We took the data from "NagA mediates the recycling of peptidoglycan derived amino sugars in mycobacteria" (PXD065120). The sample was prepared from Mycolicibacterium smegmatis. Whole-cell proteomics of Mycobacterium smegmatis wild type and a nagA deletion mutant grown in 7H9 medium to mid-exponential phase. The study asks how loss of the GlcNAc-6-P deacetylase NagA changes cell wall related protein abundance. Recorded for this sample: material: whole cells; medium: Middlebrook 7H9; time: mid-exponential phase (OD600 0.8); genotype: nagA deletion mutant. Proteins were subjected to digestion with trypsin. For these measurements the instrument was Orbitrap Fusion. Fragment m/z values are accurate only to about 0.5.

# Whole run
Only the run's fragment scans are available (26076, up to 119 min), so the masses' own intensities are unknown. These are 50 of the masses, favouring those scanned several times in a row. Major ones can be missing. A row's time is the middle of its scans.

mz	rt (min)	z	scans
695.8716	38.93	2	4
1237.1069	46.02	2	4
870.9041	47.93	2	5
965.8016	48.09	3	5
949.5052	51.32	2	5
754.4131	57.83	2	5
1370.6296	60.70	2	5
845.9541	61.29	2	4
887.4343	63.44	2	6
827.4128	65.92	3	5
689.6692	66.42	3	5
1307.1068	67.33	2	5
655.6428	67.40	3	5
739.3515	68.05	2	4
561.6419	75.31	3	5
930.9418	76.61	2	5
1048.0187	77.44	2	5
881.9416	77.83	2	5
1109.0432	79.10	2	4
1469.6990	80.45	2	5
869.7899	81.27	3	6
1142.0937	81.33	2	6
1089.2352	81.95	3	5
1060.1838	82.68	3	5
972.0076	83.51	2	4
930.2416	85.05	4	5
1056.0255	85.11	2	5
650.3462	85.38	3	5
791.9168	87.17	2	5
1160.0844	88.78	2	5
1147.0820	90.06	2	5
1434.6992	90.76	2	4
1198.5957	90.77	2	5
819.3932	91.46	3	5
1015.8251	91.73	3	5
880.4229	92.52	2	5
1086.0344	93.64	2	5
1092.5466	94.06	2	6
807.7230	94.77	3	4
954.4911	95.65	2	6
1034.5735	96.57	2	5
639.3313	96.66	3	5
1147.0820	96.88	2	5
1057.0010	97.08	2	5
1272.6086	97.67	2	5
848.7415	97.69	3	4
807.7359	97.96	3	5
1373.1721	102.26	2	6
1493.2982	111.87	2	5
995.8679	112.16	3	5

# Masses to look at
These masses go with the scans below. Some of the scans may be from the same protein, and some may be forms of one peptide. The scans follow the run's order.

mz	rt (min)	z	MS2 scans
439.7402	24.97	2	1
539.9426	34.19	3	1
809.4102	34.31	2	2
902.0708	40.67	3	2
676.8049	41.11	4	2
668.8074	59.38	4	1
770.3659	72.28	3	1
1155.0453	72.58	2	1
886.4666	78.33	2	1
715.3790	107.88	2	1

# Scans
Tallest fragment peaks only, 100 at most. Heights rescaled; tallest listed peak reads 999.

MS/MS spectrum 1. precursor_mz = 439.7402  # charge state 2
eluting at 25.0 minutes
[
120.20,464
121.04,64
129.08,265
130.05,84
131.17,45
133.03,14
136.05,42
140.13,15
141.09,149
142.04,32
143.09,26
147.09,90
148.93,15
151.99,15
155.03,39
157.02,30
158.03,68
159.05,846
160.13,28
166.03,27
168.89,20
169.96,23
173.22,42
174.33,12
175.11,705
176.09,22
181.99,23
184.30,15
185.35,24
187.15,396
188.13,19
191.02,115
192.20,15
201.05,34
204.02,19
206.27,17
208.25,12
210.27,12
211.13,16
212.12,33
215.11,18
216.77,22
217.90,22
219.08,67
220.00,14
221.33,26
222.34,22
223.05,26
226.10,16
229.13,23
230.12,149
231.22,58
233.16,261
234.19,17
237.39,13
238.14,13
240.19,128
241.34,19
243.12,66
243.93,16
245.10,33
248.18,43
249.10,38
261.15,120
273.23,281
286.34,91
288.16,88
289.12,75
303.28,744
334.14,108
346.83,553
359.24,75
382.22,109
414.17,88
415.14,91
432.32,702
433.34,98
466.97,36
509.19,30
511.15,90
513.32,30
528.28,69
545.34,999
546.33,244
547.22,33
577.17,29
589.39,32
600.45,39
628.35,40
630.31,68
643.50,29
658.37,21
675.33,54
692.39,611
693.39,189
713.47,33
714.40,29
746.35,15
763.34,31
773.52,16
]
Interpreted peaks: 175.11 [y1 +R]; 303.28 [y2 +K]; 432.32 [y3 +E]; 545.34 [y4 +L]; 273.23 [y4^2]; 692.39 [y5 +F]; 346.83 [y5^2]; 382.22 [y6^2 +A]; 187.15 [b2 +DA]; 334.14 [b3 +F]; 414.17 [y3-H2O]; 415.14 [y3-NH3]; 528.28 [y4-NH3]; 159.05 [a2]; 120.20 [imm F]; 433.34 [y3 M+1]; 546.33 [y4 M+1]; 693.39 [y5 M+1]
Interpretation: DAFLEKR (very high, 99%)
Protein: 1,4-dihydroxy-2-naphthoyl-CoA synthase (menB, A0QRD3)

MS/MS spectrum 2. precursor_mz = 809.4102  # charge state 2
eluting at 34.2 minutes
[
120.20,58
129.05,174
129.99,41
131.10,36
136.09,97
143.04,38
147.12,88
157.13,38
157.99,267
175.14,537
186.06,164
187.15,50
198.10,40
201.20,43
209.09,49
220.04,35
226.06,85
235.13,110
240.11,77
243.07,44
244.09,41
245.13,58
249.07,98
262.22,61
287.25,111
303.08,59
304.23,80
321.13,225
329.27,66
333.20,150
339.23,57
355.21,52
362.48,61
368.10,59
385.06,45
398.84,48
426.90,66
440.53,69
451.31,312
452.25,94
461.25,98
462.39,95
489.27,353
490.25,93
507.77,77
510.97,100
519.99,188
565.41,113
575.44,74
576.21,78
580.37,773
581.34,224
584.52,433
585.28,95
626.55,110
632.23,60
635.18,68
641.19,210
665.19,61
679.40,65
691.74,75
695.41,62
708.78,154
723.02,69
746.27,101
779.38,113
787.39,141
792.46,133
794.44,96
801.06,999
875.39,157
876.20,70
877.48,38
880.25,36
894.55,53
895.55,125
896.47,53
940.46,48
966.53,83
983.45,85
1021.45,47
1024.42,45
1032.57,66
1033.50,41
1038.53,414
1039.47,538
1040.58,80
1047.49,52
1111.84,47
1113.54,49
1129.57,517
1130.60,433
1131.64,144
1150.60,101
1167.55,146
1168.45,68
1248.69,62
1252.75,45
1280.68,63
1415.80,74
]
Interpreted peaks: 175.14 [y1 +R]; 451.31 [y3 +LY]; 580.37 [y4 +E]; 794.44 [y6 +VD]; 895.55 [y7 +T]; 1032.57 [y8 +H]; 1129.57 [y9 +P]; 565.41 [y9^2]; 186.06 [b2 +NA]; 333.20 [b3 +F]; 489.27 [b4 +R]; 1038.53 [b9]; 519.99 [b9^2]; 1167.55 [b10 +E]; 584.52 [b10^2]; 1280.68 [b11 +L]; 157.13 [y1-H2O]; 321.13 [y2-NH3]; 877.48 [y7-H2O]; 1021.45 [b9-NH3]; 1150.60 [b10-NH3]; 461.25 [a4]; 157.99 [a2 or y1-NH3]; 120.20 [imm F]; 136.09 [imm Y]; 452.25 [y3 M+1]; 490.25 [b4 M+1]; 581.34 [y4 M+1]; 896.47 [y7 M+1]; 1033.50 [y8 M+1]; 1130.60 [y9 M+1]; 1168.45 [b10 M+1]
Interpretation: NAFRPHTVDELYR (very high, 99%)
Protein: 1,4-dihydroxy-2-naphthoyl-CoA synthase (menB, A0QRD3)

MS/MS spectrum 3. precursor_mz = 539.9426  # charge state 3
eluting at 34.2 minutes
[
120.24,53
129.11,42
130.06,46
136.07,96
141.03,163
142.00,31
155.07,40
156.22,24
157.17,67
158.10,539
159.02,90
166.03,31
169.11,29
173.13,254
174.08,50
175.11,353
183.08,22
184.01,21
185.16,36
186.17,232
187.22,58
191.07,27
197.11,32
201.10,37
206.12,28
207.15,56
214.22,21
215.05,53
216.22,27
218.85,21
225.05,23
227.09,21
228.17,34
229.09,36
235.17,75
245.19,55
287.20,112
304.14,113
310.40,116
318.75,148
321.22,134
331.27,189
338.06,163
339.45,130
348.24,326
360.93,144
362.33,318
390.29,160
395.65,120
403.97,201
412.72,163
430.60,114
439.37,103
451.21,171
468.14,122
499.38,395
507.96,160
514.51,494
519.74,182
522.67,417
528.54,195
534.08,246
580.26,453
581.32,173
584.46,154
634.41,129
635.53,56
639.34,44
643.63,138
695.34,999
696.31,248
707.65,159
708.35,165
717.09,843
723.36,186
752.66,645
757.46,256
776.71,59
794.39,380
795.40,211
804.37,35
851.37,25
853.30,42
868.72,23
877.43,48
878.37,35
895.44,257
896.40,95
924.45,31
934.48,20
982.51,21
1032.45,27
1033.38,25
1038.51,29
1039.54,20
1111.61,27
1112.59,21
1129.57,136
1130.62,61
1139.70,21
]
Same neutral mass as scan 2, at another charge and at about the same time. The peaks in common include scan 2's b10^2, y1, y3, y4, y6, y7, y8 and y9.
Interpreted peaks: 175.11 [y1 +R]; 338.06 [y2 +Y]; 451.21 [y3 +L]; 580.26 [y4 +E]; 695.34 [y5 +D]; 348.24 [y5^2]; 794.39 [y6 +V]; 895.44 [y7 +T]; 1032.45 [y8 +H]; 1129.57 [y9 +P]; 643.63 [y10^2 +R]; 717.09 [y11^2 +F]; 752.66 [y12^2 +A]; 186.17 [b2 +NA]; 245.19 [b4^2 +FR]; 723.36 [b6 +PH]; 362.33 [b6^2]; 412.72 [b7^2 +T]; 1038.51 [b9 +VD]; 519.74 [b9^2]; 584.46 [b10^2 +E]; 321.22 [y2-NH3]; 877.43 [y7-H2O]; 439.37 [y7-H2O^2]; 634.41 [y10-H2O^2]; 158.10 [a2]; 534.08 [prec-H2O^3]; 136.07 [imm Y]; 581.32 [y4 M+1]; 696.31 [y5 M+1]; 795.40 [y6 M+1]; 896.40 [y7 M+1]; 1039.54 [b9 M+1]; 1130.62 [y9 M+1]
Interpretation: NAFRPHTVDELYR (very high, 99%)
Protein: 1,4-dihydroxy-2-naphthoyl-CoA synthase (menB, A0QRD3)

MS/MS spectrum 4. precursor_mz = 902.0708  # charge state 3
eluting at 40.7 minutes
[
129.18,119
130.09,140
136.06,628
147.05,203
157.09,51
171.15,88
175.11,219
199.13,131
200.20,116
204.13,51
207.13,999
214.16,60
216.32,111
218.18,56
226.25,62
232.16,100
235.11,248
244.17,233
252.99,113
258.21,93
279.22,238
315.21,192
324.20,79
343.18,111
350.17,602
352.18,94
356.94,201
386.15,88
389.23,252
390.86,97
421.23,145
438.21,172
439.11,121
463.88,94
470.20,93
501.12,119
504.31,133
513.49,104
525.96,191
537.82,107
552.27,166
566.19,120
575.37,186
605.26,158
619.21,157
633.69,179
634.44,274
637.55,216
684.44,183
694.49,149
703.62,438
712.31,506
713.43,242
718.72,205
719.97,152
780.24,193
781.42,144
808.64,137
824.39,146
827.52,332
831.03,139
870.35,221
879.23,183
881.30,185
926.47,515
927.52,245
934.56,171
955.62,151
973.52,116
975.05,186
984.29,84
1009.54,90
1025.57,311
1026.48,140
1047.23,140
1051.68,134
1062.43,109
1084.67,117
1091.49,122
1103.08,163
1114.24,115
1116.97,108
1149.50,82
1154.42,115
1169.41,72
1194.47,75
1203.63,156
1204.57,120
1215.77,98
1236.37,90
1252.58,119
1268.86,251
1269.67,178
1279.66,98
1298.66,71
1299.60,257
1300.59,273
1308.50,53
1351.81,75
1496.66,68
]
Interpreted peaks: 147.05 [y1 +K]; 389.23 [y3 +LE]; 504.31 [y4 +D]; 575.37 [y5 +A]; 712.31 [y6 +H]; 356.94 [y6^2]; 827.52 [y7 +D]; 926.47 [y8 +V]; 463.88 [y8^2]; 1025.57 [y9 +V]; 513.49 [y9^2]; 684.44 [y12^2 +VNE]; 824.39 [y22^3]; 235.11 [b2 +AY]; 350.17 [b3 +D]; 421.23 [b4 +A]; 1062.43 [b9]; 605.26 [b10^2 +M[Oxidation]]; 718.72 [b13^2 +GAV]; 1279.66 [b23^2]; 130.09 [y1-NH3]; 258.21 [y2-H2O]; 218.18 [b2-NH3]; 1149.50 [b21-H2O^2]; 207.13 [a2]; 136.06 [imm Y]; 713.43 [y6 M+1]; 927.52 [y8 M+1]; 1026.48 [y9 M+1]
Interpretation: AYDAQTM[Oxidation]HQM[Oxidation]GAVNEVVDHADLEK (very high, 99%)
Protein: 1,4-dihydroxy-2-naphthoyl-CoA synthase (menB, A0QRD3)

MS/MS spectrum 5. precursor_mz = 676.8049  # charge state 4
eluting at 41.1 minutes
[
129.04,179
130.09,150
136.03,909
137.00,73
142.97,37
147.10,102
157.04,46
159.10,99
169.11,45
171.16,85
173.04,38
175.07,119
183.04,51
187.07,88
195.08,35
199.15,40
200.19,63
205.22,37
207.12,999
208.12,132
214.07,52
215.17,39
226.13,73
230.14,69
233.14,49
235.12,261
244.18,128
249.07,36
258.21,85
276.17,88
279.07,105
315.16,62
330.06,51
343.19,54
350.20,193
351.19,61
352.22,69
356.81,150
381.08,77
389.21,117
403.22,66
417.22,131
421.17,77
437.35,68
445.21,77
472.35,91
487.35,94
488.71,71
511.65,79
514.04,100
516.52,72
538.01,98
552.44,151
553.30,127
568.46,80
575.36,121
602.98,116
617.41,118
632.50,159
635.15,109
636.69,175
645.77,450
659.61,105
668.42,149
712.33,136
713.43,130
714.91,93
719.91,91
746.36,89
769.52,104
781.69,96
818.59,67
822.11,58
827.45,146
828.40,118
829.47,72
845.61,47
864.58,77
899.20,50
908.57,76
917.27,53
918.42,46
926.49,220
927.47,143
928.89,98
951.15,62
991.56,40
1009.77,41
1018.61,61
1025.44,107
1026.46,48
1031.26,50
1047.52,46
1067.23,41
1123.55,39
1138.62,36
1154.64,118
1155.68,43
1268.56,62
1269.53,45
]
Same neutral mass as scan 4, in a different charge state and at about the same time. Shared peaks include that scan's y1, y3, y5, y6, y6^2, y7, y8 and y9.
Interpreted peaks: 147.10 [y1 +K]; 276.17 [y2 +E]; 389.21 [y3 +L]; 575.36 [y5 +AD]; 712.33 [y6 +H]; 356.81 [y6^2]; 827.45 [y7 +D]; 926.49 [y8 +V]; 1025.44 [y9 +V]; 1154.64 [y10 +E]; 1268.56 [y11 +N]; 719.91 [y13^2 +AV]; 822.11 [y15^2 +M[Oxidation]G]; 636.69 [y17^3 +HQ]; 235.12 [b2 +AY]; 350.20 [b3 +D]; 421.17 [b4 +A]; 129.04 [y1-H2O]; 258.21 [y2-H2O]; 908.57 [y8-H2O]; 403.22 [b4-H2O]; 207.12 [a2]; 136.03 [imm Y]; 351.19 [b3 M+1]; 927.47 [y8 M+1]; 1026.46 [y9 M+1]; 1155.68 [y10 M+1]; 1269.53 [y11 M+1]
Interpretation: AYDAQTM[Oxidation]HQM[Oxidation]GAVNEVVDHADLEK (very high, 99%)
Protein: 1,4-dihydroxy-2-naphthoyl-CoA synthase (menB, A0QRD3)

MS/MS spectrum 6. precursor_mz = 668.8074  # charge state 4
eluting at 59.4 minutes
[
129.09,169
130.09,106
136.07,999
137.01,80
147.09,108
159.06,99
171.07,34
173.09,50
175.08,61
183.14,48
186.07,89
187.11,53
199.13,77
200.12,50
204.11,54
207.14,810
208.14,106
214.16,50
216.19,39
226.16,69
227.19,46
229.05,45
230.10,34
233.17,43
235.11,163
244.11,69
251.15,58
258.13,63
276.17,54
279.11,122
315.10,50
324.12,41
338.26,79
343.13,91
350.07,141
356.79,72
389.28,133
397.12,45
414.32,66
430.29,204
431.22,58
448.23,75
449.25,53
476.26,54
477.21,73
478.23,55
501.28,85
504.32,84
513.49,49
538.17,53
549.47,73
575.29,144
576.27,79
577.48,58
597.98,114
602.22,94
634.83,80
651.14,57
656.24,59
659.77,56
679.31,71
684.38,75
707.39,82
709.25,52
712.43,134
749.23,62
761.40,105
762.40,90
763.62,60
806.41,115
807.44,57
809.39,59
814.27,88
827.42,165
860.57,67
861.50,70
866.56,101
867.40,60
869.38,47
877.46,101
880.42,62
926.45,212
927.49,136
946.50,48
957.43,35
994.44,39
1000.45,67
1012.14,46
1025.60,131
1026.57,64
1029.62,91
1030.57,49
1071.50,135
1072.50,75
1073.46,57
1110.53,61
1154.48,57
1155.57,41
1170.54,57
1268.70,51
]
Relative to scan 5, the neutral mass is about 31.99 Da lighter. The peaks in common include scan 5's y3, y5, y6, y7, y8, y9, y10 and y11.
Interpreted peaks: 147.09 [y1 +K]; 276.17 [y2 +E]; 389.28 [y3 +L]; 504.32 [y4 +D]; 575.29 [y5 +A]; 712.43 [y6 +H]; 827.42 [y7 +D]; 926.45 [y8 +V]; 1025.60 [y9 +V]; 1154.48 [y10 +E]; 1268.70 [y11 +N]; 634.83 [y11^2]; 684.38 [y12^2 +V]; 814.27 [y15^2 +MGA]; 946.50 [y17^2 +HQ]; 1012.14 [y18^2 +M]; 235.11 [b2 +AY]; 350.07 [b3 +D]; 129.09 [y1-H2O]; 258.13 [y2-H2O]; 809.39 [y7-H2O]; 207.14 [a2]; 136.07 [imm Y]; 927.49 [y8 M+1]; 1026.57 [y9 M+1]; 1155.57 [y10 M+1]
Interpretation: AYDAQTMHQMGAVNEVVDHADLEK (very high, 99%)
Protein: 1,4-dihydroxy-2-naphthoyl-CoA synthase (menB, A0QRD3)

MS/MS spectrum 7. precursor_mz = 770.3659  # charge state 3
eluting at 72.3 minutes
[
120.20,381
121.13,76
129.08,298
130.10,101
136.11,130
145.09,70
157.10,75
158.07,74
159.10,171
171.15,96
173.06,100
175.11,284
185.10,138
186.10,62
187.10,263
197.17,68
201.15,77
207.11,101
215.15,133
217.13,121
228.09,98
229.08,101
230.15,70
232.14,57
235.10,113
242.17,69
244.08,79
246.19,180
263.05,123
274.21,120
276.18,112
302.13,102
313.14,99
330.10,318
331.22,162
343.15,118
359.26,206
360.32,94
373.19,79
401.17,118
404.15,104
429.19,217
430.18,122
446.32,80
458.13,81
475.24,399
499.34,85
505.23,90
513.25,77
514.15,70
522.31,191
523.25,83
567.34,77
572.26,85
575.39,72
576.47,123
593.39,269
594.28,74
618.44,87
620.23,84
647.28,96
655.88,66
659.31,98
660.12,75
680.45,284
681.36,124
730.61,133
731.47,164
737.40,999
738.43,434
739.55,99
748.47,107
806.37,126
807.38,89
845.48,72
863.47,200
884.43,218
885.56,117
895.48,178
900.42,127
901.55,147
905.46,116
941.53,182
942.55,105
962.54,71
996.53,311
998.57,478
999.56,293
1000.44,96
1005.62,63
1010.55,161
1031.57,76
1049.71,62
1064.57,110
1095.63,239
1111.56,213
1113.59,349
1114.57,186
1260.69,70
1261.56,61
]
Interpreted peaks: 175.11 [y1 +R]; 246.19 [y2 +A]; 359.26 [y3 +L]; 522.31 [y4 +Y]; 593.39 [y5 +A]; 680.45 [y6 +S]; 737.40 [y7 +G]; 884.43 [y8 +F]; 941.53 [y9 +G]; 998.57 [y10 +G]; 1113.59 [y11 +D]; 1260.69 [y12 +F]; 845.48 [y17^2]; 276.18 [b2 +FK]; 505.23 [b4 +QT]; 806.37 [b7 +DAD]; 905.46 [b8 +V]; 962.54 [b9 +G]; 157.10 [y1-H2O]; 575.39 [y5-H2O]; 1031.57 [b10-H2O]; 647.28 [b12-H2O^2]; 120.20 [imm F]; 136.11 [imm Y]; 523.25 [y4 M+1]; 594.28 [y5 M+1]; 681.36 [y6 M+1]; 738.43 [y7 M+1]; 885.56 [y8 M+1]; 942.55 [y9 M+1]; 999.56 [y10 M+1]; 1114.57 [y11 M+1]; 1261.56 [y12 M+1]
Interpretation: FKQTDADVGSFDGGFGSAYLAR (very high, 99%)
Protein: 1,4-dihydroxy-2-naphthoyl-CoA synthase (menB, A0QRD3)

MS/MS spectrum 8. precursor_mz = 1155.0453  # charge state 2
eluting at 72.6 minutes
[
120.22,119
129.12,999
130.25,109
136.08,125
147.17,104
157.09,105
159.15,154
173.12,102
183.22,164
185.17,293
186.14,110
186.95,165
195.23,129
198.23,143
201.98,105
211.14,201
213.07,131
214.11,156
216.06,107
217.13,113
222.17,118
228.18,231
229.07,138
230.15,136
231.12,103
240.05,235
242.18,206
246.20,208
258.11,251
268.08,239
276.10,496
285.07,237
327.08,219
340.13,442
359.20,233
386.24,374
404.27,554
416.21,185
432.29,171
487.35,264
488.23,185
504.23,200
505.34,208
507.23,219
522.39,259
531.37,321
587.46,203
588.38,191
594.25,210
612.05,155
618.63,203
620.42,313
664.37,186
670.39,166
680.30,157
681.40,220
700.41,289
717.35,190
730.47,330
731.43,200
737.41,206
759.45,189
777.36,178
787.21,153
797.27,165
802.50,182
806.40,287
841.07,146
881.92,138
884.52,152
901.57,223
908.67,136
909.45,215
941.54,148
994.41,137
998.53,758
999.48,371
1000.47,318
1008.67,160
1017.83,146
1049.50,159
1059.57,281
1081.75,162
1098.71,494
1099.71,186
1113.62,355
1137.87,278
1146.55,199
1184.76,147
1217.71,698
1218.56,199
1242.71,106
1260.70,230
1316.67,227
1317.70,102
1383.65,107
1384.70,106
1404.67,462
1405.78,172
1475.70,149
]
The same neutral mass as scan 7, at another charge and at about the same time. The peaks in common include that scan's y4, y6, y7, y8, y9, y10, y11 and y12.
Interpreted peaks: 246.20 [y2 +AR]; 359.20 [y3 +L]; 522.39 [y4 +Y]; 680.30 [y6 +SA]; 737.41 [y7 +G]; 884.52 [y8 +F]; 941.54 [y9 +G]; 998.53 [y10 +G]; 1113.62 [y11 +D]; 1260.70 [y12 +F]; 1404.67 [y14 +GS]; 1081.75 [y21^2]; 276.10 [b2 +FK]; 404.27 [b3 +Q]; 505.34 [b4 +T]; 620.42 [b5 +D]; 806.40 [b7 +AD]; 1049.50 [b10 +VGS]; 157.09 [y1-H2O]; 228.18 [y2-H2O]; 258.11 [b2-H2O]; 386.24 [b3-H2O]; 487.35 [b4-H2O]; 136.08 [imm Y]; 999.48 [y10 M+1]; 1405.78 [y14 M+1]
Interpretation: FKQTDADVGSFDGGFGSAYLAR (very high, 99%)
Protein: 1,4-dihydroxy-2-naphthoyl-CoA synthase (menB, A0QRD3)

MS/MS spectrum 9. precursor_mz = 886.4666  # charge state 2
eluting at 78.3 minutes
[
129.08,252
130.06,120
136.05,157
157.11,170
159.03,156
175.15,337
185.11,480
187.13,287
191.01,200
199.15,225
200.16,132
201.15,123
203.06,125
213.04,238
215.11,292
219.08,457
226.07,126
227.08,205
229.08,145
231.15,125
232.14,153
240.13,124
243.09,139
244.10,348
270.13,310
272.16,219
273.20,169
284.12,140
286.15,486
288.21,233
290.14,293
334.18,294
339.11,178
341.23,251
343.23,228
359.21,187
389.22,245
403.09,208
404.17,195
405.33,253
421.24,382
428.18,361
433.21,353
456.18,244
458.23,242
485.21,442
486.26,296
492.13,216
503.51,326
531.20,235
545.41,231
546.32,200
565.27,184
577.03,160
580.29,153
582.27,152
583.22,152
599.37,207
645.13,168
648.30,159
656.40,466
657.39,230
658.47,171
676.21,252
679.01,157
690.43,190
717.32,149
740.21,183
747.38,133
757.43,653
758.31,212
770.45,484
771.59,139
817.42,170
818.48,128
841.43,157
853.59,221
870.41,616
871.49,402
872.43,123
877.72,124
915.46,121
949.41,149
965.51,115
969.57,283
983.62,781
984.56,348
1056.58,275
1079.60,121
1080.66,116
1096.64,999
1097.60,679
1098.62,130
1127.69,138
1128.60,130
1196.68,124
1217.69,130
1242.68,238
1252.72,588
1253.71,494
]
Interpreted peaks: 244.10 [y2 +PK]; 428.18 [y4 +PS]; 485.21 [y5 +G]; 599.37 [y6 +N]; 656.40 [y7 +G]; 757.43 [y8 +T]; 870.41 [y9 +L]; 983.62 [y10 +L]; 1096.64 [y11 +I]; 1252.72 [y13 +GV]; 219.08 [b2 +MS]; 421.24 [b4 +SD]; 676.21 [b7 +VGV]; 129.08 [y1-H2O]; 226.07 [y2-H2O]; 582.27 [y6-NH3]; 288.21 [b3-H2O]; 403.09 [b4-H2O]; 191.01 [a2]; 648.30 [a7]; 877.72 [prec-H2O^2]; 657.39 [y7 M+1]; 758.31 [y8 M+1]; 871.49 [y9 M+1]; 984.56 [y10 M+1]; 1097.60 [y11 M+1]; 1253.71 [y13 M+1]
Interpretation: MSSDVGVILLTGNGPSPK (very high, 99%)
Protein: 1,4-dihydroxy-2-naphthoyl-CoA synthase (menB, A0QRD3)

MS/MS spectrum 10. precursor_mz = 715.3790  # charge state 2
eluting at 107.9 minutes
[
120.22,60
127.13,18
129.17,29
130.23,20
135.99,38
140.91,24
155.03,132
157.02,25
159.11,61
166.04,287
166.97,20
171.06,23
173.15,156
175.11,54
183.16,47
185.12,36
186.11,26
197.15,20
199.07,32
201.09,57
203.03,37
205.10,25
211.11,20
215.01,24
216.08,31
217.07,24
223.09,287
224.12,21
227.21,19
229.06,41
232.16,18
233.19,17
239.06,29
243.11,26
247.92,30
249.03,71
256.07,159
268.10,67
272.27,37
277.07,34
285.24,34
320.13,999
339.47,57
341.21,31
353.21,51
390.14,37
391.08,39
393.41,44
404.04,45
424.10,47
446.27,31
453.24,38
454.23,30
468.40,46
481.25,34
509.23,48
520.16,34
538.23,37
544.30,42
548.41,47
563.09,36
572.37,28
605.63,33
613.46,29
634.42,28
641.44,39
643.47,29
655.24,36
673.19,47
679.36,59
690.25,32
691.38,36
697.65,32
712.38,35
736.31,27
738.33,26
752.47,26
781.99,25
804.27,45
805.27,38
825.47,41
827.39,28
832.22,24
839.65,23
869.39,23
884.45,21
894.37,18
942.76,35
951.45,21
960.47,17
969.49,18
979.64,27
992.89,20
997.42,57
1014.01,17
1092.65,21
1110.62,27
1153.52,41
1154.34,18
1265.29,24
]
Interpreted peaks: 166.04 [y1 +M[Oxidation]]; 223.09 [y2 +G]; 320.13 [y3 +P]; 171.06 [b2 +LG]; 268.10 [b3 +P]; 509.23 [b6 +LAG]; 679.36 [b8 +GL]; 736.31 [b9 +G]; 997.42 [b12 +GFG]; 1110.62 [b13 +L]; 1092.65 [b13-H2O]; 353.21 [a4]; 481.25 [a6]; 538.23 [a7]
Interpretation: LGPLAGGLGGFGLPGM[Oxidation] (very high, 99%)
Protein: Nucleoid-associated protein MSMEG_6280 (MSMEG_6280, A0R5R1)

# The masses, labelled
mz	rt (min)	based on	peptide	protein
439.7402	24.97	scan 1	DAFLEKR	menB
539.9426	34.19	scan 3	NAFRPHTVDELYR	menB
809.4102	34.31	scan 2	NAFRPHTVDELYR	menB
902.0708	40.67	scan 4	AYDAQTM[Oxidation]HQM[Oxidation]GAVNEVVDHADLEK	menB
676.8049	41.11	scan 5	AYDAQTM[Oxidation]HQM[Oxidation]GAVNEVVDHADLEK	menB
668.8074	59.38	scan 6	AYDAQTMHQMGAVNEVVDHADLEK	menB
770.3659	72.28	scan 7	FKQTDADVGSFDGGFGSAYLAR	menB
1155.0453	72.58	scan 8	FKQTDADVGSFDGGFGSAYLAR	menB
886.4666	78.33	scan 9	MSSDVGVILLTGNGPSPK	menB
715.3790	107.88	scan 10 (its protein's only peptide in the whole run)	LGPLAGGLGGFGLPGM[Oxidation]	Nucleoid-associated protein MSMEG_6280 (A0R5R1) (rests on one peptide)

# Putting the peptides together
- Scans 1, 2, 3, 4, 5, 6, 7, 8 and 9: 5 peptides of 1,4-dihydroxy-2-naphthoyl-CoA synthase (menB, A0QRD3). These scans cover residues 54-66, 73-90, 176-197, 213-236 and 292-298 of its 309 residues.